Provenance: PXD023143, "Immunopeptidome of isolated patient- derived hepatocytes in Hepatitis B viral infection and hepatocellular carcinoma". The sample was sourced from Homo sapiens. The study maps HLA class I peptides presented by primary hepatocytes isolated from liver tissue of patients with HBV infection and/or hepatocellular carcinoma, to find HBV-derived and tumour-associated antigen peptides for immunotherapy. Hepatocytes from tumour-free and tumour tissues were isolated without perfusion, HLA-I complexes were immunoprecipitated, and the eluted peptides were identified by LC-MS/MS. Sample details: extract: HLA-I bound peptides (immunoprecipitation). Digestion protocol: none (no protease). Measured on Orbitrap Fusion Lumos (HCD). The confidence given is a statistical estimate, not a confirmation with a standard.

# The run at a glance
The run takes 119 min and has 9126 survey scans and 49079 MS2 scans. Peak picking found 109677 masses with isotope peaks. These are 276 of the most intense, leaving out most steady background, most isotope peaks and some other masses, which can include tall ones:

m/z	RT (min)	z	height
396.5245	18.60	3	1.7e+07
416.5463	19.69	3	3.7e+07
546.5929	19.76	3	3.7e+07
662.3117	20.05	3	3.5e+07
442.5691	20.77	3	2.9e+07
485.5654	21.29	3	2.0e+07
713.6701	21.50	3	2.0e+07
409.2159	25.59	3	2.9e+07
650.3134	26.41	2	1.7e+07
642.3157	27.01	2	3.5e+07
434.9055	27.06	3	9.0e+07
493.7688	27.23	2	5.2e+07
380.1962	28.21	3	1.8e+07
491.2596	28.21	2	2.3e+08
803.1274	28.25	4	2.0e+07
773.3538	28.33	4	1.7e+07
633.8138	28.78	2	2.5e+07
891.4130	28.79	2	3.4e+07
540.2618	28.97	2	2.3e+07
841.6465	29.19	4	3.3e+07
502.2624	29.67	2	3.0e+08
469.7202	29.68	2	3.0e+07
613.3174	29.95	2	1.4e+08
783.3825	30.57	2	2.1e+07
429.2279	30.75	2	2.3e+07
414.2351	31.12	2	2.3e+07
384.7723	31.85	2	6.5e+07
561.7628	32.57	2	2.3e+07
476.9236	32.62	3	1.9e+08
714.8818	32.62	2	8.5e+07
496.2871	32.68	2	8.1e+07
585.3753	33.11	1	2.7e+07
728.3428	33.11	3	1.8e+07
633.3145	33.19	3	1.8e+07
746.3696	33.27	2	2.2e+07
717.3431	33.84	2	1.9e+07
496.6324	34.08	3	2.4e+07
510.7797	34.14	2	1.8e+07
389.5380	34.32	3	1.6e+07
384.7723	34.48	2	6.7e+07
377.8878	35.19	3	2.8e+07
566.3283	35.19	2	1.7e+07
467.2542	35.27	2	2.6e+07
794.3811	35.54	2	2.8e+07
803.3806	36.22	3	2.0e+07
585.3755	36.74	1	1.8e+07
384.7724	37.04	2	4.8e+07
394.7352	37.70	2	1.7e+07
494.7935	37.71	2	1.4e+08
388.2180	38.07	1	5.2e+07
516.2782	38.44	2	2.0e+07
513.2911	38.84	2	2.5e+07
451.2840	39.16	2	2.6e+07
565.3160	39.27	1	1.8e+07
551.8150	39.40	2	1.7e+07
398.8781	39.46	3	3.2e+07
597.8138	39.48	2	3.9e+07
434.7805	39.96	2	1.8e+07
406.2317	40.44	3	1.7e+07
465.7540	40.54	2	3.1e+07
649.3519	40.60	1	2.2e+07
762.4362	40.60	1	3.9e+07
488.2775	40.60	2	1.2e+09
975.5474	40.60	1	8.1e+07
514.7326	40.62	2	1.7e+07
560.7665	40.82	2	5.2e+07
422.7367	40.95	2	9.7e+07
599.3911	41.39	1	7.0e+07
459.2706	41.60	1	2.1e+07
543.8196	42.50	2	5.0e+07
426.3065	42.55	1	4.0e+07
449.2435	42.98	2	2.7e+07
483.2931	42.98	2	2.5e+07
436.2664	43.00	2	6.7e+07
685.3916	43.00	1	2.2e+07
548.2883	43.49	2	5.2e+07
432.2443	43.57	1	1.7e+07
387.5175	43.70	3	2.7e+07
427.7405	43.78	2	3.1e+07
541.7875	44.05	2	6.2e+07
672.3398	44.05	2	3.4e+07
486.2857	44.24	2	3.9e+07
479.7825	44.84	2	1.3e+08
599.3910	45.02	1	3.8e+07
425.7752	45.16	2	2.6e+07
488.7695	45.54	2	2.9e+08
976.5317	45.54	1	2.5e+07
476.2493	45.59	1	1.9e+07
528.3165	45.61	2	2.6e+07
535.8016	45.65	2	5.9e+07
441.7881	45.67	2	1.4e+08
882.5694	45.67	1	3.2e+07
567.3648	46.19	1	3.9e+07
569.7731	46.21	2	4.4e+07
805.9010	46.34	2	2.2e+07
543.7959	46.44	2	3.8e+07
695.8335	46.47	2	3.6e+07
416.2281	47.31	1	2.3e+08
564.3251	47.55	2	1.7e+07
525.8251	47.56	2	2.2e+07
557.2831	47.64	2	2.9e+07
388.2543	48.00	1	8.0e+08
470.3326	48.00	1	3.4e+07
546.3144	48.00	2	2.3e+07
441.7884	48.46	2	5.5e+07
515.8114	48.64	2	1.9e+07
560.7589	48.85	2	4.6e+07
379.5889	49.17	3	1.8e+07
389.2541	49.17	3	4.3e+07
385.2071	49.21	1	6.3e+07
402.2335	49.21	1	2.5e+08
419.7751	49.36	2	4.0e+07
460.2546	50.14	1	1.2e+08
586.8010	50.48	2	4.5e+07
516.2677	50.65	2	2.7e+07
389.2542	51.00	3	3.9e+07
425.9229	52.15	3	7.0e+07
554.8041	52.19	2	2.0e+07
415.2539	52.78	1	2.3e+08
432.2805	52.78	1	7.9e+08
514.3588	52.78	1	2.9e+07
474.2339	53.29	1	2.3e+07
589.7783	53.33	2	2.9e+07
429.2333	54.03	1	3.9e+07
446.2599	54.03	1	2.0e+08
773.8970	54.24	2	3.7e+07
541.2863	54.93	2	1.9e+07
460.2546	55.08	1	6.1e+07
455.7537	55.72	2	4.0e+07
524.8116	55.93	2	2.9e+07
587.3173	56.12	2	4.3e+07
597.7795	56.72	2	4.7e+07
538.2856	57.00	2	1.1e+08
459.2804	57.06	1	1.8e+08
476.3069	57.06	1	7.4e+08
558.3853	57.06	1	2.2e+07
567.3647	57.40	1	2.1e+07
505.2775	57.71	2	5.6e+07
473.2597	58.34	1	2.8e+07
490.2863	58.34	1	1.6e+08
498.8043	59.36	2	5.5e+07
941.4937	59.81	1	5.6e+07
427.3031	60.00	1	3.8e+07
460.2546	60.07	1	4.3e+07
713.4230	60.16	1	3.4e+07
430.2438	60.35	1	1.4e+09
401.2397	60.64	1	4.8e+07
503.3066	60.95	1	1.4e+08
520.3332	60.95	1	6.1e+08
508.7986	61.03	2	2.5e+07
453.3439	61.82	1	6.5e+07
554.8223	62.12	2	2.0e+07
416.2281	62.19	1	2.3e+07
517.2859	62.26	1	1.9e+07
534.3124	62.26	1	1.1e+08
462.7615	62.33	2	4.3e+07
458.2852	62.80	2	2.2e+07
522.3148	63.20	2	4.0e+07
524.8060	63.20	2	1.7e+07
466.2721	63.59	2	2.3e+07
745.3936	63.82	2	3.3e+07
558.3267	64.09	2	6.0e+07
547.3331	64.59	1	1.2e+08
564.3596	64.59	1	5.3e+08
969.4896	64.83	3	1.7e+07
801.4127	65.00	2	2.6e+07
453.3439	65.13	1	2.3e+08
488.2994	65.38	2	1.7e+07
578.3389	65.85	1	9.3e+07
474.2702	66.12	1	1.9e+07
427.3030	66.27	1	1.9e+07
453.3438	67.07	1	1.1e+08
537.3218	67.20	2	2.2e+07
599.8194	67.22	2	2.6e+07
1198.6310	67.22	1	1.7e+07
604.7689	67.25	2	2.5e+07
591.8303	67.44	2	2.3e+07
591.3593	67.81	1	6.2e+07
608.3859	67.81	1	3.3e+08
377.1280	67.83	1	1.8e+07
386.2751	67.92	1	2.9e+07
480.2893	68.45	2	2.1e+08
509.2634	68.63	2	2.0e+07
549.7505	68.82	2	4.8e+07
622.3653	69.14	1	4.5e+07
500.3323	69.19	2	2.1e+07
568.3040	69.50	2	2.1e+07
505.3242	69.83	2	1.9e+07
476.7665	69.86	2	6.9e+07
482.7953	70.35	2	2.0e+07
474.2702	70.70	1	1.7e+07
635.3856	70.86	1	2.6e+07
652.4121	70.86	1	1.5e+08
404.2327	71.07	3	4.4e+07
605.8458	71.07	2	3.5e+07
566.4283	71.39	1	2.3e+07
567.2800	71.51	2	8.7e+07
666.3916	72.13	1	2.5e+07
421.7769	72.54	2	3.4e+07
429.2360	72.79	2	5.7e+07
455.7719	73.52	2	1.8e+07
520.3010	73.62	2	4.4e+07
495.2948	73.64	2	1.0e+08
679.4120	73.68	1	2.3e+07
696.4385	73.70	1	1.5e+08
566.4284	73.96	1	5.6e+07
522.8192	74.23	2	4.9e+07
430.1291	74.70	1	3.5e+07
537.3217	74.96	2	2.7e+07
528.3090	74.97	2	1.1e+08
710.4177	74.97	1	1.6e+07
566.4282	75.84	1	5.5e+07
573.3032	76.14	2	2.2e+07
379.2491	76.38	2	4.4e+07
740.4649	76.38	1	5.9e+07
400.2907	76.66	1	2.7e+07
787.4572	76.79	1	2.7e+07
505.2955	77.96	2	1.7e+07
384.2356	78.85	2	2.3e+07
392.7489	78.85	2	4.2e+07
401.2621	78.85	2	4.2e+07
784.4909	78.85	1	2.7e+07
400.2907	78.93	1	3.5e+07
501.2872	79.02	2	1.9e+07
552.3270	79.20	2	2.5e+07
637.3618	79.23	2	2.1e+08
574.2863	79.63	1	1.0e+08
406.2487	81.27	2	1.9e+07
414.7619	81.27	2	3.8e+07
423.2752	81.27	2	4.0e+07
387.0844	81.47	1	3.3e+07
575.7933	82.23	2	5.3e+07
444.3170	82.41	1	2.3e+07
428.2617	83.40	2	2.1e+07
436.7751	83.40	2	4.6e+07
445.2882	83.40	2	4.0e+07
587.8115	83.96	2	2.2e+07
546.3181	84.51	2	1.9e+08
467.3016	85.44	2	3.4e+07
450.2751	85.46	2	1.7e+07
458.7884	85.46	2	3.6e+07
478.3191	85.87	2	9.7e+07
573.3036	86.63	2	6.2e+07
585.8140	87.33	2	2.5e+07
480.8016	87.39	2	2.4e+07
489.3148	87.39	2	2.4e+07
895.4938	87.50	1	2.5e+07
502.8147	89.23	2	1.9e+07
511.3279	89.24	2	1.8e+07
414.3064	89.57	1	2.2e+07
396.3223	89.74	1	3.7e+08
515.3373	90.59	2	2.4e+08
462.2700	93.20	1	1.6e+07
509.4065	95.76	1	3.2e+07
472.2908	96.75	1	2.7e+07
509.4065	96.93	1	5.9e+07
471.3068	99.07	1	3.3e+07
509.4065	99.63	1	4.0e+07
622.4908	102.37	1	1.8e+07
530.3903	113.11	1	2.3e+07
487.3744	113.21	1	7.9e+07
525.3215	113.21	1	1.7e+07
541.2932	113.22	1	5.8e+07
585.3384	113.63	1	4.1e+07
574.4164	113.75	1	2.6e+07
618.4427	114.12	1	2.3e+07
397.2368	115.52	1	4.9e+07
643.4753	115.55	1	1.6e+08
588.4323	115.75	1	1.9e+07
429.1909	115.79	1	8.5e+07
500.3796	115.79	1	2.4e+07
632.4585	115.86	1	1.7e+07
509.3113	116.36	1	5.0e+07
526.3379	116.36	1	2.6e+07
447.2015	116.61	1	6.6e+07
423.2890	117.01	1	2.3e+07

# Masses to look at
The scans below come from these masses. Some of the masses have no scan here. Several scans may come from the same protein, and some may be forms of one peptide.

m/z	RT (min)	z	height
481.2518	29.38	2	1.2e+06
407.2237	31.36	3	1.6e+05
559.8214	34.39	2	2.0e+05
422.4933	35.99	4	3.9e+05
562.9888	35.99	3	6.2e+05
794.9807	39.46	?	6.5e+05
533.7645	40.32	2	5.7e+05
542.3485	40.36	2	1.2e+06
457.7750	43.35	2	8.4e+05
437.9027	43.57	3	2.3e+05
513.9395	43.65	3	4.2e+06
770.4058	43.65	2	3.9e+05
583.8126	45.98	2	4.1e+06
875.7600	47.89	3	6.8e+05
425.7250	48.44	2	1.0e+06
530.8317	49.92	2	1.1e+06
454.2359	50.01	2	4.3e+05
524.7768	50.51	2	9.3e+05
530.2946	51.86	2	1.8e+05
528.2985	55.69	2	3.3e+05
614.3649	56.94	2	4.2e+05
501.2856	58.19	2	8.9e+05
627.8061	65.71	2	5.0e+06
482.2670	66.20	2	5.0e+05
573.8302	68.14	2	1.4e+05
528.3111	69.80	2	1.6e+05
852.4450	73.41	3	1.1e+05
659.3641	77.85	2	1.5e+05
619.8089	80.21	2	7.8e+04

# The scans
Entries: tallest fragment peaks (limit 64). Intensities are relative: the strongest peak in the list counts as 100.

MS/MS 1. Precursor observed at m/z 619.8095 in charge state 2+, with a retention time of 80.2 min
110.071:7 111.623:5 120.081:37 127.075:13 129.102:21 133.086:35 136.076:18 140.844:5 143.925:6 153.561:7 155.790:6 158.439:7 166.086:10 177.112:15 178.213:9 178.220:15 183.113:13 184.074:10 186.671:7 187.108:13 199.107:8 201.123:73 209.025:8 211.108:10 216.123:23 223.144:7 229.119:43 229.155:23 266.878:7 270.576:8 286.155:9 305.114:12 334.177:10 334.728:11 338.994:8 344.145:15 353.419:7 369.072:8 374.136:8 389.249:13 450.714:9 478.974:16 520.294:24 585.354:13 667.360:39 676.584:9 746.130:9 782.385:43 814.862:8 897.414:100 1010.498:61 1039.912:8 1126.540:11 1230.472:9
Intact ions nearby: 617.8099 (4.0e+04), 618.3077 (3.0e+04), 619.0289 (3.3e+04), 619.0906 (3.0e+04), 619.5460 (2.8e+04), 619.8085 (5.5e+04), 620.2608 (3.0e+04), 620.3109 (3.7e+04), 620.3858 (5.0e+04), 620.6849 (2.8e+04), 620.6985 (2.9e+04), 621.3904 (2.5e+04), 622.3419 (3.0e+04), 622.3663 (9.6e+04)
Call: EVIDDFMTRL
Assignment confidence: 99%
From: Sterol 26-hydroxylase, mitochondrial (CYP27A1, Q02318)
Peak annotations:
ion	m/z
immonium F	120.081
a2	201.123
b2-H2O	211.108
b2	229.119
int(IDD)	344.145
y3	389.249
y4	520.294
y5	667.360
y6	782.385
y7	897.414
y8	1010.498

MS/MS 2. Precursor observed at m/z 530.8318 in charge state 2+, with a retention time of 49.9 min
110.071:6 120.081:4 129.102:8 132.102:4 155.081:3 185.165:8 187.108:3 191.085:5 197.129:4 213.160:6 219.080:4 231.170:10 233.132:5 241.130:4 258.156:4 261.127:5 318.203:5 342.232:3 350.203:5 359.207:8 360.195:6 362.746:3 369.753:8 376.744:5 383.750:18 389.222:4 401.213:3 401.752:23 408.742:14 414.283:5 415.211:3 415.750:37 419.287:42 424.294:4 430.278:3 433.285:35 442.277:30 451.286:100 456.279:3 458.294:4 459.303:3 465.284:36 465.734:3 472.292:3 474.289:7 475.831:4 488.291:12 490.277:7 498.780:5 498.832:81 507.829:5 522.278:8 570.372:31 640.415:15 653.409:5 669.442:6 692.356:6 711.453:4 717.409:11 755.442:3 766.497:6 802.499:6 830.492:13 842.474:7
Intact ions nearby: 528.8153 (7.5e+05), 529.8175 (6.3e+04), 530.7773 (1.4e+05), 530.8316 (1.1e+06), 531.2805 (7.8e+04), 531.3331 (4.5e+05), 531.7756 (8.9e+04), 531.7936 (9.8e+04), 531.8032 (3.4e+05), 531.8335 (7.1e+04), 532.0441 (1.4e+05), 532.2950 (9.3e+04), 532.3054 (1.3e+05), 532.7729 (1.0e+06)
Call: TRAIKM(+15.99)LVL
Assignment confidence: 99%
From: Eukaryotic initiation factor 4A-III (EIF4A3, P38919)
Peak annotations:
ion	m/z
y1	132.102
y2-H2O	213.160
y2	231.170
b2-NH3	241.130
b2	258.156
b6-H2O^2	350.203
b6^2	359.207
int(M(+15.99)LV)	360.195
int(IKM(+15.99))	389.222
a4	414.283
b7^2	415.750
b4	442.277
b8-H2O^2	456.279
b8^2	465.284
int(KM(+15.99)LV)	488.291
precursor-CH4SO^2	498.832
b5	570.372
b6-CH4SO	653.409
b6	717.409
b7-CH4SO	766.497
a7	802.499
b7	830.492
Another precursor seems to contribute: M(+15.99)ASDPLGVVR [z=2] - b2 219.080, y4 430.278, y6 640.415, y7 755.442, y8 842.474

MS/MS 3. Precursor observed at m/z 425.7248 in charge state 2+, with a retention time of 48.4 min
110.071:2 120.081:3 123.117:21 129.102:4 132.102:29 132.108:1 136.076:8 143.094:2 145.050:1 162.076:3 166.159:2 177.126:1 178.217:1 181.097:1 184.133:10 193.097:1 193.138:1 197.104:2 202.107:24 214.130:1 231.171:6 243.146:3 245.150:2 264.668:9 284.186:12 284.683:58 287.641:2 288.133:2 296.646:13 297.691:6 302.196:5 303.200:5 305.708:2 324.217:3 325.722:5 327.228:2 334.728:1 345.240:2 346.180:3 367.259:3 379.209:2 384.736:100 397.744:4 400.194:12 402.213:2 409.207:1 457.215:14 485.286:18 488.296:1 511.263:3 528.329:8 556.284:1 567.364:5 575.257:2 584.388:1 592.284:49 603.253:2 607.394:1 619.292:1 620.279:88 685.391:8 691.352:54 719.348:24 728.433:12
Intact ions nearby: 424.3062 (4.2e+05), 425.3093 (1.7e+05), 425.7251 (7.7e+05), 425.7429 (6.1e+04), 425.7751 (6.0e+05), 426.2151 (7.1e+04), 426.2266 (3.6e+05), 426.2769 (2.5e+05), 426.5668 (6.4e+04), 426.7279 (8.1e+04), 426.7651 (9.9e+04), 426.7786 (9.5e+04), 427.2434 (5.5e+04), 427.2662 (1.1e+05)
Call: GRADGYVL
Assignment confidence: 99%
From: Small ribosomal subunit protein eS8 (RPS8, P62241)
Peak annotations:
ion	m/z
y1	132.102
immonium Y	136.076
b2-NH3	197.104
b2	214.130
y2	231.171
b4	400.194
b5	457.215
a6	592.284
b6-NH3	603.253
b6	620.279
a7	691.352
b7	719.348

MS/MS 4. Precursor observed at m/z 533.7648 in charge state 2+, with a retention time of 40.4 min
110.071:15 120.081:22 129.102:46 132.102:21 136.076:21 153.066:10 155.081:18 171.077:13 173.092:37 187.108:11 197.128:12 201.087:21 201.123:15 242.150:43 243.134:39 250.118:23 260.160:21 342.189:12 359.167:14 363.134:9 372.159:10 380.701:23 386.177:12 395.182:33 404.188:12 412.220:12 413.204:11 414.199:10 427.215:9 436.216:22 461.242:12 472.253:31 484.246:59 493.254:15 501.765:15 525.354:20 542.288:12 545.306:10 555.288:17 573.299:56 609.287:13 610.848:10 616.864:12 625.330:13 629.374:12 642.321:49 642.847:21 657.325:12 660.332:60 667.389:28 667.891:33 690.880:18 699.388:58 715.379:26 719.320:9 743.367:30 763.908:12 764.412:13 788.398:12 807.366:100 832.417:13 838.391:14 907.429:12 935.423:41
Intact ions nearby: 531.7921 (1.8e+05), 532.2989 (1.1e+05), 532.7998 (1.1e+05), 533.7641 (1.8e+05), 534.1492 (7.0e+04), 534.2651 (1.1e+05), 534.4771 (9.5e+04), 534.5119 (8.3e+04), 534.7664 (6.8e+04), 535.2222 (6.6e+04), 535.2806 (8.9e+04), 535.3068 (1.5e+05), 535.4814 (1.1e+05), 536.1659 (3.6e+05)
Call: SRDLTSM(+15.99)QL
Assignment confidence: 99%
From: Probable phospholipid-transporting ATPase IIB (ATP9B, O43861)
Peak annotations:
ion	m/z
y1	132.102
y2-H2O	242.150
y2-NH3	243.134
y2	260.160
b3	359.167
int(SM(+15.99)Q)	363.134
b7-H2O^2	395.182
b7^2	404.188
b4	472.253
precursor-CH4SO^2	501.765
a5	545.306
b5-H2O	555.288
b5	573.299
b6-H2O	642.321
b6	660.332
b7-CH4SO	743.367
b7	807.366
a8	907.429
b8	935.423

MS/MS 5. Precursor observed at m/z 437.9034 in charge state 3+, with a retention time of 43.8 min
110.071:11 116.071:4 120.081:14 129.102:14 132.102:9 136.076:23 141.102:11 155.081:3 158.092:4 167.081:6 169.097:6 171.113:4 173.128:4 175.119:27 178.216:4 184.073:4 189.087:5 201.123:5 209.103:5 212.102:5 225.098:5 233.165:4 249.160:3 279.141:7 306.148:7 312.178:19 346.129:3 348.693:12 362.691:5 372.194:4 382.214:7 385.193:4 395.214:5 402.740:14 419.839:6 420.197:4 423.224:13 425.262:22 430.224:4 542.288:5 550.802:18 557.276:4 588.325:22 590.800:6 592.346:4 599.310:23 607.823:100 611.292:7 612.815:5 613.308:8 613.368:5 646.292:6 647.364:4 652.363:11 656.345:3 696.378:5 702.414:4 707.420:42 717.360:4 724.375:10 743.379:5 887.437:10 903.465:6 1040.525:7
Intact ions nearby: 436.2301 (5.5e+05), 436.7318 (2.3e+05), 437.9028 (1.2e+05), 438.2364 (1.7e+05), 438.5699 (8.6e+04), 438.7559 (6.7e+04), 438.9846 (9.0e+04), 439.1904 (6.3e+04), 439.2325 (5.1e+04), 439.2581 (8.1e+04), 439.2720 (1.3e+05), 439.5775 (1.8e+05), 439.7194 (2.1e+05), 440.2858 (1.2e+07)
Call: PNNRELYIHR
Assignment confidence: 99%
From: Eukaryotic initiation factor 4A-III (EIF4A3, P38919)
Peak annotations:
ion	m/z
immonium H	110.071
immonium Y	136.076
y1-NH3	158.092
y1	175.119
b2	212.102
b5^2	306.148
y2	312.178
b6^2	362.691
int(NNR)	385.193
y3	425.262
y8-NH3^2	542.288
y8^2	550.802
y4	588.325
y9-NH3^2	599.310
y9^2	607.823
b5	611.292
precursor^2	656.345
a6	696.378
b6	724.375
b7	887.437

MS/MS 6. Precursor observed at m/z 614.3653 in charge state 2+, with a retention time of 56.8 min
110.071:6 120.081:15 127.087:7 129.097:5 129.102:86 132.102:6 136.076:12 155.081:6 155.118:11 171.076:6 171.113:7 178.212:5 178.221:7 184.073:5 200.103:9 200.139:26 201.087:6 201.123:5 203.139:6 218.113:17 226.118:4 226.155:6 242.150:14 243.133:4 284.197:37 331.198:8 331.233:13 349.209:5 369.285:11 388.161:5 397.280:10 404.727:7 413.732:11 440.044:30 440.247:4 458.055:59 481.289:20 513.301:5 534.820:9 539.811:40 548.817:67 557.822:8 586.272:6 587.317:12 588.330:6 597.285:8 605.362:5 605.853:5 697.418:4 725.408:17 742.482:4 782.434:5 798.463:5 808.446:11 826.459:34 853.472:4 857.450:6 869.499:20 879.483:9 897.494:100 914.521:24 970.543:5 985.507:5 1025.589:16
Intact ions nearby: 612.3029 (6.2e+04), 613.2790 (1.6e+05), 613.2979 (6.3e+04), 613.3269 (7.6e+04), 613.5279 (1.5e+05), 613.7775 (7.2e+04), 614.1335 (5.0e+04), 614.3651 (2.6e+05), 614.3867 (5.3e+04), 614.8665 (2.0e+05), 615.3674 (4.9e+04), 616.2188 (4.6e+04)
Call: RPLNPFTAKAL
Assignment confidence: 99%
From: Nitric oxide synthase-interacting protein (NOSIP, Q9Y314)
Peak annotations:
ion	m/z
immonium F	120.081
y1	132.102
int(AK)	200.139
y2	203.139
y3	331.233
b7-H2O^2	404.727
b7^2	413.732
b8-H2O^2	440.247
b4	481.289
b9^2	513.301
b10-H2O^2	539.811
b10^2	548.817
precursor-H2O^2	605.362
precursor-NH3^2	605.853
a6	697.418
b6	725.408
a7	798.463
b7-H2O	808.446
b7	826.459
a8	869.499
b8-H2O	879.483
b8	897.494
b9	1025.589

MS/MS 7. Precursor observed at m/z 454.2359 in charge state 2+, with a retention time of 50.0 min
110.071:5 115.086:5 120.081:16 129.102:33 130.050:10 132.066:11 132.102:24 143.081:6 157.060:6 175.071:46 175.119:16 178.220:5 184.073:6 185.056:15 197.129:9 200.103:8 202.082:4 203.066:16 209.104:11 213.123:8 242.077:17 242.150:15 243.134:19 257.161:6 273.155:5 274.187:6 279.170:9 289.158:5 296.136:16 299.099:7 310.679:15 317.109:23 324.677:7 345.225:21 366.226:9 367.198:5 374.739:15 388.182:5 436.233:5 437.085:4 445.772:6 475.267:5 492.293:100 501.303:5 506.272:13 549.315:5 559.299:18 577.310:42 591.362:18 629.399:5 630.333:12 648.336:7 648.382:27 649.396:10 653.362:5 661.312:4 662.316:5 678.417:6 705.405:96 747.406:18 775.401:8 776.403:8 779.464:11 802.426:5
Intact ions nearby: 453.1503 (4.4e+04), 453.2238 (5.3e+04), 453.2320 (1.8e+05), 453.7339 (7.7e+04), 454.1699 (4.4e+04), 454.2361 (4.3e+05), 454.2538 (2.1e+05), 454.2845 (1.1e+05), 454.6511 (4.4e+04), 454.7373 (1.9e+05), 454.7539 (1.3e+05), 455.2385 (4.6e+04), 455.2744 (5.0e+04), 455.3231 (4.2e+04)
Call: DSGGVFAVR
Assignment confidence: 99%
From: Complement C1r subcomponent (C1R, P00736)
Peak annotations:
ion	m/z
immonium F	120.081
a2	175.071
y1	175.119
int(SGG-H2O)	184.073
b2-H2O	185.056
int(SGG)	202.082
b2	203.066
b3-H2O	242.077
y2-NH3	257.161
y2	274.187
b4-H2O	299.099
b4	317.109
y3	345.225
y4-NH3	475.267
y4	492.293
y5	591.362
y6	648.382
y7	705.405

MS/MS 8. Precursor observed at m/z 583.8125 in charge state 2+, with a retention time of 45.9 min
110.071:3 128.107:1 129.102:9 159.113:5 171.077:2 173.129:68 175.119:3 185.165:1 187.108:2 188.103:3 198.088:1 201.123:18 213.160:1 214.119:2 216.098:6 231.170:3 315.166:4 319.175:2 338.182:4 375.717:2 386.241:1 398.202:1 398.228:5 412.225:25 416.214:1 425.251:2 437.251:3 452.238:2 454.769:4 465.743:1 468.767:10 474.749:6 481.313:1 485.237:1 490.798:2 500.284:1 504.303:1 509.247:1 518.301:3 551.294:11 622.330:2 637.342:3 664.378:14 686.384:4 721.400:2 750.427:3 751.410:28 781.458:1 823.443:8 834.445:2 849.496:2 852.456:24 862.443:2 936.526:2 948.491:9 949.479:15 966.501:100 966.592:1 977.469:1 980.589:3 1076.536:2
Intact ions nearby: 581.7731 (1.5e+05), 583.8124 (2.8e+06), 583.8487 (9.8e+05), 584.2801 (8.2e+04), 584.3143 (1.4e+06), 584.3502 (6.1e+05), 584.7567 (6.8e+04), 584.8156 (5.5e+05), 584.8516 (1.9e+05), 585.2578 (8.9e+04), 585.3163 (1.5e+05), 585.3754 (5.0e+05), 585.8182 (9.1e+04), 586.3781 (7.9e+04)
Call: TVNTSLNVYR
Assignment confidence: 99%
From: Complex I assembly factor TIMMDC1, mitochondrial (TIMMDC1, Q9NPL8)
Peak annotations:
ion	m/z
a2	173.129
y1	175.119
int(NT-CO)	188.103
int(NT-H2O)	198.088
b2	201.123
int(VN)	214.119
int(NT)	216.098
b3	315.166
y2	338.182
b4-H2O	398.202
b4	416.214
y3	437.251
y8-H2O^2	474.749
b5-H2O	485.237
y4	551.294
y5	664.378
y6	751.410
y7-H2O	834.445
y7	852.456
y8-H2O	948.491
y8-NH3	949.479
y8	966.501

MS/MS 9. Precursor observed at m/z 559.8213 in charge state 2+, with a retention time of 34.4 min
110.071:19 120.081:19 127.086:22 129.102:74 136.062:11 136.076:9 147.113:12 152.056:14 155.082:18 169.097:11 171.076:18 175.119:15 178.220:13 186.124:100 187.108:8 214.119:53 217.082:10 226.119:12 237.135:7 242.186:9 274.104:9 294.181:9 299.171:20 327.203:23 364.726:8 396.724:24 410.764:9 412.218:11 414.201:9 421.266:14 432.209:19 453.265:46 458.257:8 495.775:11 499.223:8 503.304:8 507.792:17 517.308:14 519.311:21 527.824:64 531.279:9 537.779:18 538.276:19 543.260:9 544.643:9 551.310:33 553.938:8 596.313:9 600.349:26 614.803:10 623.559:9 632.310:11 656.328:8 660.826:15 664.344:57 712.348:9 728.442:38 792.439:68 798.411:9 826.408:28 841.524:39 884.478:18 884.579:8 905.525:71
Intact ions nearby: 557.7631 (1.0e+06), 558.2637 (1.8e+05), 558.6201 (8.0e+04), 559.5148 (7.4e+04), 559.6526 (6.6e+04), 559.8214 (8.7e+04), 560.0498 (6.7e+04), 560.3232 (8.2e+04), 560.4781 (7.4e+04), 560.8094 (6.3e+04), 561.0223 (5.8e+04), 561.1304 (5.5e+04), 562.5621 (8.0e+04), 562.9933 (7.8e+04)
Call: NVIKM(+15.99)IQTR
Assignment confidence: 99%
From: Antiviral innate immune response receptor RIG-I (RIGI, O95786)
Peak annotations:
ion	m/z
y1	175.119
a2	186.124
b2	214.119
b3	327.203
y6-CH4SO^2	364.726
y6^2	396.724
y7-CH4SO^2	421.266
y7^2	453.265
y4	517.308
precursor-CH4SO^2	527.824
precursor-NH3^2	551.310
y5-CH4SO	600.349
y5	664.344
y6-CH4SO	728.442
y6	792.439
y7-CH4SO	841.524
y7	905.525

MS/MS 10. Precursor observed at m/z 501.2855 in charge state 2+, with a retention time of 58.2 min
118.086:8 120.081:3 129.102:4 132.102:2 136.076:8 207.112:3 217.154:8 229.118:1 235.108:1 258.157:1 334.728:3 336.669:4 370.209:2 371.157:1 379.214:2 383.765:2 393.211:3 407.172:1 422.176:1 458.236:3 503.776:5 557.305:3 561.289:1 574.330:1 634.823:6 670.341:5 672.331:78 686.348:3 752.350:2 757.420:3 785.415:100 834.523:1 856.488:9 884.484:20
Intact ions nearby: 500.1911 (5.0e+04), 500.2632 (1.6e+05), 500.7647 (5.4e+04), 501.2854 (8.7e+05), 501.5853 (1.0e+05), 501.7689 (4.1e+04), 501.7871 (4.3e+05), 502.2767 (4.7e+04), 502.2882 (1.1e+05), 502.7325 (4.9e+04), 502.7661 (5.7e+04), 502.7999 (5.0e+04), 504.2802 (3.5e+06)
Call: TRAEVDLVV
Assignment confidence: 99%
From: Selenocysteine lyase (SCLY, Q96I15)
Peak annotations:
ion	m/z
y1	118.086
y2	217.154
int(EV)	229.118
b2	258.157
b6^2	336.669
b7^2	393.211
b4	458.236
b5	557.305
b6	672.331
a7	757.420
b7	785.415
a8	856.488
b8	884.484

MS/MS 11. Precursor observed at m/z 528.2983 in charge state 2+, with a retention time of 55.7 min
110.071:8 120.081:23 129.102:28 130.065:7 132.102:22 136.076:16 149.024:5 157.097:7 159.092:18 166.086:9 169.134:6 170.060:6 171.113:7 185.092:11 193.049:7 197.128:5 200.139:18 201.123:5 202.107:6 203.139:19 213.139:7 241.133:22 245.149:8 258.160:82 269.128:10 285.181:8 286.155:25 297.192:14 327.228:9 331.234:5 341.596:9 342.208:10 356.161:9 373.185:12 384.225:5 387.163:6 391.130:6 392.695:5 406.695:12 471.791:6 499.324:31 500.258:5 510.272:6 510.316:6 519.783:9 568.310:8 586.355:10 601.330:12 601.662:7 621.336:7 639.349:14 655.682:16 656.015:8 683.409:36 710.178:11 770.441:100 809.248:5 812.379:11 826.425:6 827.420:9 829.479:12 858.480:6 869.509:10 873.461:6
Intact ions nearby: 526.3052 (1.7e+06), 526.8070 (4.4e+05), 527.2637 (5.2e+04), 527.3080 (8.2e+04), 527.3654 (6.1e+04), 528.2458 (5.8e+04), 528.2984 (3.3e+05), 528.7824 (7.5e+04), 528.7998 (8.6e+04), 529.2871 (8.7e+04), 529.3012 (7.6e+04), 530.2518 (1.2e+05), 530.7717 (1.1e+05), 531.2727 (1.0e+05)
Call: WVSPSPAKAL
Assignment confidence: 99%
From: Retinol dehydrogenase 16 (RDH16, O75452)
Peak annotations:
ion	m/z
y1	132.102
int(SP-CO)	157.097
immonium W	159.092
int(SP)	185.092
int(AK)	200.139
y2	203.139
a2	258.160
b2	286.155
int(PAK)	297.192
y3	331.234
y7^2	342.208
b3	373.185
int(SPAK)	384.225
y5	499.324
precursor-NH3^2	519.783
y6	586.355
y7	683.409
y8	770.441
y9	869.509

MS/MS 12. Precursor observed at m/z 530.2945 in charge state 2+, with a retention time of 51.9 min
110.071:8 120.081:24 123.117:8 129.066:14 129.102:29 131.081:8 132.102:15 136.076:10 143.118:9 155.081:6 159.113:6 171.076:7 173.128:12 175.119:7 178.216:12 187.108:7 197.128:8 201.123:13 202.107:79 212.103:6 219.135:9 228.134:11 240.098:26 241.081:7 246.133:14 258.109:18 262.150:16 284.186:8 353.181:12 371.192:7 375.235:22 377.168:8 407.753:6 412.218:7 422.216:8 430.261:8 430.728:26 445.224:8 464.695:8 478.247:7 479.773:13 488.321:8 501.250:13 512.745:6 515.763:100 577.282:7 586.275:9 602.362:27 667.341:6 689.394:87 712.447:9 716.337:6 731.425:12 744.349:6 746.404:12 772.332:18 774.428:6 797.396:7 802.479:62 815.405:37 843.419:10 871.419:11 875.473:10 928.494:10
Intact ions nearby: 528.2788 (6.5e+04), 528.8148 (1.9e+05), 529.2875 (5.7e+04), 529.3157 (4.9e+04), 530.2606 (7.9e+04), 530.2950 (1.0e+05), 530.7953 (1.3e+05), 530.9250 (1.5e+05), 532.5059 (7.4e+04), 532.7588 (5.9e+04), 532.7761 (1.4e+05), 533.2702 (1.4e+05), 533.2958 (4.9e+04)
Call: EQISNLISR
Assignment confidence: 99%
From: Kynurenine 3-monooxygenase (KMO, O15229)
Peak annotations:
ion	m/z
y1	175.119
b2-H2O	240.098
b2-NH3	241.081
b2	258.109
y2	262.150
b3-H2O	353.181
b3	371.192
y3	375.235
y4	488.321
y5	602.362
b6-H2O	667.341
y6	689.394
y7	802.479

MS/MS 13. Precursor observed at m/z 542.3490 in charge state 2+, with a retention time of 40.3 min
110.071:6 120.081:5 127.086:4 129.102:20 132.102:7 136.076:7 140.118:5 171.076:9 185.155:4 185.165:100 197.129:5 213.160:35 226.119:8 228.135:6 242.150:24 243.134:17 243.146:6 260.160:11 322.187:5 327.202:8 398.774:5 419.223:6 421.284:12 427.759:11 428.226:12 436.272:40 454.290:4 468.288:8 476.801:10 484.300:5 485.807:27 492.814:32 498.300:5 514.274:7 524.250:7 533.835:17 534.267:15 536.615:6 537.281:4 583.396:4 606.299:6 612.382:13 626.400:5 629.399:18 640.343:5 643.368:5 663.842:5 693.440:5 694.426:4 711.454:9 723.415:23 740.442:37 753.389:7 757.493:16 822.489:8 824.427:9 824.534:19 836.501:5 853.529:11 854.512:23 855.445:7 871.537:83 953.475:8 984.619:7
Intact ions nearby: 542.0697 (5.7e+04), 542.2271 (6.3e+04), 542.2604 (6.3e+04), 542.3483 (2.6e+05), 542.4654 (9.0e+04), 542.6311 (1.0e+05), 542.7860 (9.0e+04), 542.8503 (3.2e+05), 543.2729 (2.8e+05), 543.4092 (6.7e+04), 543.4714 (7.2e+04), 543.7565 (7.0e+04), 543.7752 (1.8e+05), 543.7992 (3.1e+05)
Call: VINKKQLQL
Assignment confidence: 99%
From: NEDD8 ultimate buster 1 (NUB1, Q9Y5A7)
Peak annotations:
ion	m/z
y1	132.102
a2	185.165
b2	213.160
int(IN)	228.135
y2-H2O	242.150
y2-NH3	243.134
int(NK)	243.146
y2	260.160
b3	327.202
y7-NH3^2	427.759
y7^2	436.272
b8-NH3^2	468.288
b8^2	476.801
y8-NH3^2	484.300
y8^2	492.814
precursor-NH3^2	533.835
b5	583.396
y5	629.399
b6-H2O	693.440
b6-NH3	694.426
b6	711.454
y6	757.493
b7	824.534
y7-NH3	854.512
y7	871.537
y8	984.619

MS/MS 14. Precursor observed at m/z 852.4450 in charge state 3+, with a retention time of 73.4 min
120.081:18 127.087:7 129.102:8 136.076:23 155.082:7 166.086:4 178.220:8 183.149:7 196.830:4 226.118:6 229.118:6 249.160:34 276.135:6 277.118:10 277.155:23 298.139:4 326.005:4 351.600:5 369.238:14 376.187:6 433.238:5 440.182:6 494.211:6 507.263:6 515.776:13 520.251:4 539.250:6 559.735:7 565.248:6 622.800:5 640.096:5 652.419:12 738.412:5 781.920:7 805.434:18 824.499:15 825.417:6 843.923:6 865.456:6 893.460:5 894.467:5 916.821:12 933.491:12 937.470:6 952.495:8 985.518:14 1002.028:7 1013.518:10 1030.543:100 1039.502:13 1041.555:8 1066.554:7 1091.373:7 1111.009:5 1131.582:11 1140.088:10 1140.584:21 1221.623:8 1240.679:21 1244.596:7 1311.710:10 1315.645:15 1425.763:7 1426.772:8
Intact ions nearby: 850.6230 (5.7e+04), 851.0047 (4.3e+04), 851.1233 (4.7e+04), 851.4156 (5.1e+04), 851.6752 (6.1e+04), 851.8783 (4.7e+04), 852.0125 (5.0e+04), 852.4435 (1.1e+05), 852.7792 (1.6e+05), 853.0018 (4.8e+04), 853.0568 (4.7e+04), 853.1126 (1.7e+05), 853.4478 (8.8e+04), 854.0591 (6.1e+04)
Call: IYFEVVNQHNAPIPQGGRGAIQF
Assignment confidence: 99%
From: Protein transport protein Sec23A (SEC23A, Q15436)
Peak annotations:
ion	m/z
immonium F	120.081
immonium Y	136.076
y1	166.086
int(PQ)	226.118
int(EV)	229.118
a2	249.160
y2-H2O	276.135
y2-NH3	277.118
b2	277.155
int(FEV)	376.187
int(YFE)	440.182
int(NQHN)	494.211
y10-NH3^2	507.263
y10^2	515.776
int(YFEV)	539.250
b10^2	622.800
y15^2	781.920
y8	805.434
b7	865.456
y9	933.491
y18^2	952.495
y19^2	1002.028
y10-NH3	1013.518
y10	1030.543
y20^2	1066.554
b21^2	1131.582
y21^2	1140.088
y21^2 iso1	1140.584
y22^2	1221.623
y12	1240.679
b10	1244.596
y13	1311.710
b11	1315.645
y14	1425.763
y14 iso1	1426.772

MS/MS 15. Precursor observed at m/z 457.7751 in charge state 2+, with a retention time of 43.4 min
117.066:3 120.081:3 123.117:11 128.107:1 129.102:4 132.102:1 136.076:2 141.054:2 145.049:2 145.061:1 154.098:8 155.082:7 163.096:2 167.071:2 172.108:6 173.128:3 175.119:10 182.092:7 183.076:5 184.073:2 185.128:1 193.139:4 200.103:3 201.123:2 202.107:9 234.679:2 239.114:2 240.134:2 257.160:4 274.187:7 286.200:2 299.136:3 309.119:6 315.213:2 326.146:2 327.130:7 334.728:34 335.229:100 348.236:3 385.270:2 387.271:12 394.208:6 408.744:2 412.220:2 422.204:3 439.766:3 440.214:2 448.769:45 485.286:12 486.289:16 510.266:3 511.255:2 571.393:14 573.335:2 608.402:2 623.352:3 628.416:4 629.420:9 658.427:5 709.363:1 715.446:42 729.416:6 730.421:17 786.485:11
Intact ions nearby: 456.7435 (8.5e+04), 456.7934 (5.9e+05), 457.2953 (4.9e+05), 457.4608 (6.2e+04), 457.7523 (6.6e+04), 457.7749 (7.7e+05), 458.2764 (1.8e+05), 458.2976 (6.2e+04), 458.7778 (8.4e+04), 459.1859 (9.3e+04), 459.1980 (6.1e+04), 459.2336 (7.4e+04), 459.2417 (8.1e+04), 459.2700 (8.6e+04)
Call: QAGSIAIVR
Assignment confidence: 99%
From: Mixed lineage kinase domain-like protein (MLKL, Q8NB16)
Peak annotations:
ion	m/z
a2	172.108
y1	175.119
b2-H2O	182.092
b2-NH3	183.076
b2	200.103
b3-H2O	239.114
y2-NH3	257.160
y2	274.187
y5^2	286.200
b4-H2O	326.146
b4-NH3	327.130
y3	387.271
b5-NH3	440.214
precursor-H2O^2	448.769
b6-H2O	510.266
b6-NH3	511.255
y5	571.393
b7-H2O	623.352
y6	658.427
y7	715.446
y8	786.485

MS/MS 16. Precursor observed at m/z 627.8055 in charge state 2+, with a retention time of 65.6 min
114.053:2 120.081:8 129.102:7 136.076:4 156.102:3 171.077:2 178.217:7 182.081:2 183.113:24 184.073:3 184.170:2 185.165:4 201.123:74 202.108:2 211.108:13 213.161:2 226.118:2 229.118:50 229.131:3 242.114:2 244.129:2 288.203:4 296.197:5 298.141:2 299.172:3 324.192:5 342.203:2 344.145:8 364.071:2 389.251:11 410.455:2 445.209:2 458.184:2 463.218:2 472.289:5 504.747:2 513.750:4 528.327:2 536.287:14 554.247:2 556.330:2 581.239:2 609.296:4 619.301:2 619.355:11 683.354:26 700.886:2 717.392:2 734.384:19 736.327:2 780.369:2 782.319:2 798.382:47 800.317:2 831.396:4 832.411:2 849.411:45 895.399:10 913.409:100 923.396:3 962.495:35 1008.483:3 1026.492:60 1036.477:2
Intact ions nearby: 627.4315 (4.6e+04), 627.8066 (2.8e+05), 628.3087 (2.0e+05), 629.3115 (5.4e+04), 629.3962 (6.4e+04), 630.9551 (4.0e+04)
Against scan 1, the neutral mass is about 15.99 Da heavier. Recurring here: that scan's b2 and y3. Shifted by that mass: that scan's y4 to 536.287, y5 to 683.354, y6 to 798.382, y7 to 913.409, y8 to 1026.492.
Call: EVIDDFM(+15.99)TRL
Assignment confidence: 99%
From: Sterol 26-hydroxylase, mitochondrial (CYP27A1, Q02318)
Peak annotations:
ion	m/z
immonium F	120.081
int(VI-CO)	185.165
a2	201.123
b2-H2O	211.108
int(VI)	213.161
b2	229.118
y2	288.203
b3-H2O	324.192
b3	342.203
int(IDD)	344.145
y3	389.251
y4-CH4SO	472.289
y8-H2O^2	504.747
y8^2	513.750
y4	536.287
b5-H2O	554.247
y5-CH4SO	619.355
y5	683.354
y6-CH4SO	734.384
y6-H2O	780.369
y6	798.382
y7-CH4SO	849.411
y7-H2O	895.399
y7	913.409
y8-CH4SO	962.495
y8-H2O	1008.483
y8	1026.492

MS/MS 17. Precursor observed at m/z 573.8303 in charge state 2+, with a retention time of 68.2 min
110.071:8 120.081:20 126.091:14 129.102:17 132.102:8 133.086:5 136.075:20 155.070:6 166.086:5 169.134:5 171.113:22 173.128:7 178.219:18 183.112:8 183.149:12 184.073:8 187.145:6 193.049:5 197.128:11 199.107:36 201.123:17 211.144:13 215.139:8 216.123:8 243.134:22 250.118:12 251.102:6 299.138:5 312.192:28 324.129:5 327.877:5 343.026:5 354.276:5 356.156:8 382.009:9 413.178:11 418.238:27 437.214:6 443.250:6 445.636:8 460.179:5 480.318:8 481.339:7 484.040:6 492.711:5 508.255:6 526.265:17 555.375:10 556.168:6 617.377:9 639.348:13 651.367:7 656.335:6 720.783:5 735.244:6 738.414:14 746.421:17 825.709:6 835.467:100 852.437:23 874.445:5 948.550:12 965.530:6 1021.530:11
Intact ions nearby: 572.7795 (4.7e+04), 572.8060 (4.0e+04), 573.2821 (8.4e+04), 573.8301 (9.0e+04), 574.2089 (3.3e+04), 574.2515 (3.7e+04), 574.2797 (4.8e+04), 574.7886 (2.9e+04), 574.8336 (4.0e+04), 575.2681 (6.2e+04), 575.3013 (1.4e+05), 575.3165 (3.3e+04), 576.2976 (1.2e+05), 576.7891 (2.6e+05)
Call: TPLPVILGHEA
Assignment confidence: 99%
From: All-trans-retinol dehydrogenase [NAD(+)] ADH1B (ADH1B, P00325) (or a close relative)
Peak annotations:
ion	m/z
immonium H	110.071
a2	171.113
b2	199.107
b3	312.192
int(GHE)	324.129
y3	356.156
y4	413.178
y8^2	418.238
int(LGHE)	437.214
int(PVILG)	480.318
y5-H2O	508.255
y5	526.265
int(PVILGH)	617.377
y6	639.348
y7	738.414
y8	835.467
y9	948.550

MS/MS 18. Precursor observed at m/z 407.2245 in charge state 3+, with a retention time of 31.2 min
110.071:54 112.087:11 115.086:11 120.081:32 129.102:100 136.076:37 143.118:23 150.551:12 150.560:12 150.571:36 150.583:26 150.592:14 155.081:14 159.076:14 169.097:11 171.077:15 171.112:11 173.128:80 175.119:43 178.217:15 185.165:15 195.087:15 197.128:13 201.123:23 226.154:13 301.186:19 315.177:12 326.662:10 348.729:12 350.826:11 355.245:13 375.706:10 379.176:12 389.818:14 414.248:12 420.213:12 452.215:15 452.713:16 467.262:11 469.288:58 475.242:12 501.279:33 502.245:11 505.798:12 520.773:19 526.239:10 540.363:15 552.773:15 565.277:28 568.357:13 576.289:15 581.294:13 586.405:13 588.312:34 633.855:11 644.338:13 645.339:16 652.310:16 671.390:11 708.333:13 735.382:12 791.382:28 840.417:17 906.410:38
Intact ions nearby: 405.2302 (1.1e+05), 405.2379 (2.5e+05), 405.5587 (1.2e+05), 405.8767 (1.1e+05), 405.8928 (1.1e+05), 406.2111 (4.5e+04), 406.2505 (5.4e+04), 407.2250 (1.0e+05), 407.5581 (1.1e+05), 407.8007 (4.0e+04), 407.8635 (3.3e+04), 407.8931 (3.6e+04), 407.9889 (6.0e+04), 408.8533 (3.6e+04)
Call: RVVNVSSVM(+15.99)GR
Assignment confidence: 99%
From: Retinol dehydrogenase 16 (RDH16, O75452)
Peak annotations:
ion	m/z
immonium R-NH3	112.087
b2-NH3^2	120.081
y1	175.119
y3-CH4SO	315.177
b3	355.245
y3	379.176
y4-CH4SO	414.248
b4	469.288
y5-CH4SO	501.279
a5	540.363
y5	565.277
b5	568.357
y6-CH4SO	588.312
y6	652.310
Another precursor seems to contribute: TVIDSQTHYR [z=3] - b2 201.123, y3 475.242, y4 576.289, y6 791.382, y7 906.410

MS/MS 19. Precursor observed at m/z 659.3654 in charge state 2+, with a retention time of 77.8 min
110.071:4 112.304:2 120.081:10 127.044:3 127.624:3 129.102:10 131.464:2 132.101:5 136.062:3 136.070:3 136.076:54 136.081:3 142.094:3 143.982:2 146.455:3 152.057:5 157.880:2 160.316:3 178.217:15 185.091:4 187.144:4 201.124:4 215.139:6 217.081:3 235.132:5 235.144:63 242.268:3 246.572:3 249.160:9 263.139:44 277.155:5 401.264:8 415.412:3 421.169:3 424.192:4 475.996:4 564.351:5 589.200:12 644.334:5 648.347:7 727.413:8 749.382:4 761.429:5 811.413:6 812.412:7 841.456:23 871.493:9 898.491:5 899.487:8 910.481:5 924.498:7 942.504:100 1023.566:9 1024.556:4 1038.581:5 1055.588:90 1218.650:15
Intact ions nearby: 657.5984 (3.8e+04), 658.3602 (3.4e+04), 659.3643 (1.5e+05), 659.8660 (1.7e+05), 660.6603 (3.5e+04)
Call: VYITNYRLYL
Assignment confidence: 99%
From: Myotubularin (MTM1, Q13496)
Peak annotations:
ion	m/z
y1	132.101
immonium Y	136.076
int(IT-CO)	187.144
int(IT)	215.139
a2	235.144
b2	263.139
y2-H2O	277.155
y4	564.351
y5	727.413
y6	841.456
b7	910.481
y7-H2O	924.498
y7	942.504
b8	1023.566
y8	1055.588
y9	1218.650

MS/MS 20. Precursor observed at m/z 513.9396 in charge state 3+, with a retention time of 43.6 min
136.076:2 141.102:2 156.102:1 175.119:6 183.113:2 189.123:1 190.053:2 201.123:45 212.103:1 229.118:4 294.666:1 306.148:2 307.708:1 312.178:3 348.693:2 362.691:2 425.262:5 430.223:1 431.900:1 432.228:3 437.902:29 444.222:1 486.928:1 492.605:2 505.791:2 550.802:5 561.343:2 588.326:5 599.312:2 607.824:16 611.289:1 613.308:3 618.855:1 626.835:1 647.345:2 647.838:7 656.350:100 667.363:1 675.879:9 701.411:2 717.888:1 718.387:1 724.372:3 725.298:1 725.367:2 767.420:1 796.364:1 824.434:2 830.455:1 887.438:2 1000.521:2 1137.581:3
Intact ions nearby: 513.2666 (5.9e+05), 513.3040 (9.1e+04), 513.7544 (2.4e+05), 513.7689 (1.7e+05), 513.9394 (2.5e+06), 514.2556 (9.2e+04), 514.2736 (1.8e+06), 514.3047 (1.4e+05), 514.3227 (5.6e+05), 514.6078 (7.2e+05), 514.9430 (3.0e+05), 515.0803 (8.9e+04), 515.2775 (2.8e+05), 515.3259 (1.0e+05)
Against scan 5, this peptide measures about 228.11 Da heavier. The peaks in common include that scan's y1, y2, y3, y4, y8^2 and y9^2.
Call: DLPNNRELYIHR
Assignment confidence: 99%
From: Eukaryotic initiation factor 4A-III (EIF4A3, P38919)
Peak annotations:
ion	m/z
immonium Y	136.076
y1	175.119
a2	201.123
int(PN)	212.103
b2	229.118
y4^2	294.666
y2	312.178
y3	425.262
y10^3	437.902
y8^2	550.802
y4	588.326
y9-NH3^2	599.312
y9^2	607.824
int(PNNRE)	611.289
y10-H2O^2	647.345
y10-NH3^2	647.838
y10^2	656.350
y5	701.411
int(PNNREL)	724.372
y6	830.455

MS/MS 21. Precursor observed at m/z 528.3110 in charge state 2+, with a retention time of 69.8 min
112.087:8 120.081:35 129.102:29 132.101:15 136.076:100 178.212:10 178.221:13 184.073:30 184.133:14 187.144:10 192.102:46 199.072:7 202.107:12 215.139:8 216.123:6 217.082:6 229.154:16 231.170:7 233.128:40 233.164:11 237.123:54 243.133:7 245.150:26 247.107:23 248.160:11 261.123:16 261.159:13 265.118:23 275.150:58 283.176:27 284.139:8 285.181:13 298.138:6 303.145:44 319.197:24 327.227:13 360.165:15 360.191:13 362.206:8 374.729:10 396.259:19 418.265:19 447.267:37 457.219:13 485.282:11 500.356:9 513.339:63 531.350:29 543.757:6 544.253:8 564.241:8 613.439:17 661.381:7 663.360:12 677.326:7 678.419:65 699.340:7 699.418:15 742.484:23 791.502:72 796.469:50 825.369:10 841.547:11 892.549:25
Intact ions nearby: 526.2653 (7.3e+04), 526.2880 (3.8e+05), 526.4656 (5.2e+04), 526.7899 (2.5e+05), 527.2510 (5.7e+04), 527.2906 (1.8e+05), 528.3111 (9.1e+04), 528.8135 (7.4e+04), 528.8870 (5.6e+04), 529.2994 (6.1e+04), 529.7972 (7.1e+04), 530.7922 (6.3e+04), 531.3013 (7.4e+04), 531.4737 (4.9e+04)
Call: YTIFIVATK
Assignment confidence: 99%
From: Trimeric intracellular cation channel type B (TMEM38B, Q9NVV0)
Peak annotations:
ion	m/z
immonium F	120.081
y1-H2O	129.102
immonium Y	136.076
int(TI-CO)	187.144
int(TI)	215.139
int(IF-CO)	233.164
a2	237.123
b2-H2O	247.107
y2	248.160
int(IF)	261.159
b2	265.118
y3	319.197
b3-H2O	360.191
int(TIF)	362.206
y7^2	396.259
y4	418.265
y5-H2O	513.339
y5	531.350
y6	678.419
y7	791.502
y8	892.549

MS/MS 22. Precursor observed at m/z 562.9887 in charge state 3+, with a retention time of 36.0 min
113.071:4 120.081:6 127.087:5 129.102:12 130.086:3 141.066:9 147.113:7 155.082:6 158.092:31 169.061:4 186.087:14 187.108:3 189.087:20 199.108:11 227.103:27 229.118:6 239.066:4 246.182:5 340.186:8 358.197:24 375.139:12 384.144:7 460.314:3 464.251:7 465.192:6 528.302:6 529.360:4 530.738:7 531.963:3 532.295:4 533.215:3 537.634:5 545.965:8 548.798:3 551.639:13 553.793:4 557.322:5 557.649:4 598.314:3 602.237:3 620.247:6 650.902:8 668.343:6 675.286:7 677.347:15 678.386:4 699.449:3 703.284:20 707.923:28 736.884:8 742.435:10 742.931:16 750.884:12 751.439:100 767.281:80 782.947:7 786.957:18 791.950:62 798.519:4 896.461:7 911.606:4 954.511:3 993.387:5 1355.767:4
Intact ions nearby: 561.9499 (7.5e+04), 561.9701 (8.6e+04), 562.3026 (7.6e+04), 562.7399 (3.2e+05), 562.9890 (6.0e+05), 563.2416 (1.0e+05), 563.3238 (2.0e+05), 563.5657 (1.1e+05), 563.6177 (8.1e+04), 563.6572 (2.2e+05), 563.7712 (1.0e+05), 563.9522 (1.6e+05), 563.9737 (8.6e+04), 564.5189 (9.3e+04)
Call: NASNNELVRTKTLVK
Assignment confidence: 99%
From: Small ribosomal subunit protein eS8 (RPS8, P62241)
Peak annotations:
ion	m/z
y1-H2O	129.102
y1-NH3	130.086
y1	147.113
a2	158.092
b2-NH3	169.061
b2	186.087
y2	246.182
y4	460.314
y9^2	529.360
y11^2	650.902
y12^2	707.923
y13-H2O^2	742.435
y13-NH3^2	742.931
y13^2	751.439
y14^2	786.957

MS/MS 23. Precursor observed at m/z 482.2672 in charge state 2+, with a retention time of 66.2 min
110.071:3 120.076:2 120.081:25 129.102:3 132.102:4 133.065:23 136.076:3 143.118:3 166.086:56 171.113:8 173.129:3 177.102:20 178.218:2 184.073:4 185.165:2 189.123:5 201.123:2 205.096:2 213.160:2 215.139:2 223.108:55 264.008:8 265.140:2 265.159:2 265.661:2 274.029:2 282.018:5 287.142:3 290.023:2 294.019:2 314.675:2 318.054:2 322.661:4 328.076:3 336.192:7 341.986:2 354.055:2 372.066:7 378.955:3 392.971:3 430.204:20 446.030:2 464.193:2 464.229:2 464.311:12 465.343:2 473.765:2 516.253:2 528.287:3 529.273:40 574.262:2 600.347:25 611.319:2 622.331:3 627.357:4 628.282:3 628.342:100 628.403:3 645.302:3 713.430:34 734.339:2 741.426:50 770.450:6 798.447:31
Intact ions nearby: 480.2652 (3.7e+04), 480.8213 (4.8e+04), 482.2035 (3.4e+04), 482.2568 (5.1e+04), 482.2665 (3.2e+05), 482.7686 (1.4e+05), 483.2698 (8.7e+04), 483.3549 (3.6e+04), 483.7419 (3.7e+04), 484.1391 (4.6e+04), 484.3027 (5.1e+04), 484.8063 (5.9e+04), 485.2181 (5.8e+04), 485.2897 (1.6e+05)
Call: RASDVVLGF
Assignment confidence: 99%
From: Galactose mutarotase (GALM, Q96C23)
Peak annotations:
ion	m/z
immonium F	120.081
int(LG-CO)	143.118
y1	166.086
int(LG)	171.113
int(VL-CO)	185.165
y2-H2O	205.096
int(VL)	213.160
y2	223.108
b5^2	265.140
b6^2	314.675
y3	336.192
b4	430.204
b5	529.273
a6	600.347
b6-NH3	611.319
b6	628.342
a7	713.430
b7	741.426
a8	770.450
b8	798.447

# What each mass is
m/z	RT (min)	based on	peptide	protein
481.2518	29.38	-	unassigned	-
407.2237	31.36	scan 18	RVVNVSSVM(+15.99)GR	RDH16
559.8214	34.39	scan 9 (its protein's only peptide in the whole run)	NVIKM(+15.99)IQTR	RIGI (rests on one peptide)
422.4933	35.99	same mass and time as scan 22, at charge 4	NASNNELVRTKTLVK	RPS8
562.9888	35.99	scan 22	NASNNELVRTKTLVK	RPS8
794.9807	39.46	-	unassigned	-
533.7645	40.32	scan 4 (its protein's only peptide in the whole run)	SRDLTSM(+15.99)QL	ATP9B (rests on one peptide)
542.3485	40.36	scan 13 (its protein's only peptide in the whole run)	VINKKQLQL	NUB1 (rests on one peptide)
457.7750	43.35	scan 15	QAGSIAIVR	MLKL
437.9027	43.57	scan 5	PNNRELYIHR	EIF4A3
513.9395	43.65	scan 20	DLPNNRELYIHR	EIF4A3
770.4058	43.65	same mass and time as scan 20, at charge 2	DLPNNRELYIHR	EIF4A3
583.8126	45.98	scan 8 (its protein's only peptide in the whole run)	TVNTSLNVYR	TIMMDC1 (rests on one peptide)
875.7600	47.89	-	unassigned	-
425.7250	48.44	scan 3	GRADGYVL	RPS8
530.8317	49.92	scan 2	TRAIKM(+15.99)LVL	EIF4A3
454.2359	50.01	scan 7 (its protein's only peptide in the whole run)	DSGGVFAVR	C1R (rests on one peptide)
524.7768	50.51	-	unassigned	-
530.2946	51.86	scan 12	EQISNLISR	KMO
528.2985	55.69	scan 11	WVSPSPAKAL	RDH16
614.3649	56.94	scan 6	RPLNPFTAKAL	NOSIP
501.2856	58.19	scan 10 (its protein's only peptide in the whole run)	TRAEVDLVV	SCLY (rests on one peptide)
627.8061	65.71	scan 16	EVIDDFM(+15.99)TRL	CYP27A1
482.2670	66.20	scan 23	RASDVVLGF	GALM
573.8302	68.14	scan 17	TPLPVILGHEA	ADH1B (or a close relative)
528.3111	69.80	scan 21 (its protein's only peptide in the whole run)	YTIFIVATK	TMEM38B (rests on one peptide)
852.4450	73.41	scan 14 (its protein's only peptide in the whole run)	IYFEVVNQHNAPIPQGGRGAIQF	SEC23A (rests on one peptide)
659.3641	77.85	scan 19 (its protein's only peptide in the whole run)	VYITNYRLYL	MTM1 (rests on one peptide)
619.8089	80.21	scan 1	EVIDDFMTRL	CYP27A1

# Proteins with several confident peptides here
- Scans 2, 5 and 20: 3 peptides of Eukaryotic initiation factor 4A-III (EIF4A3, P38919). These scans cover residues 178-186 and 353-364 of its 411 residues.
- Scans 3 and 22: 2 peptides of Small ribosomal subunit protein eS8 (RPS8, P62241). These scans cover residues 84-98 and 183-190 of its 208 residues.
- Scans 11 and 18: 2 peptides of Retinol dehydrogenase 16 (RDH16, O75452). These scans cover residues 158-168 and 308-317 of its 317 residues.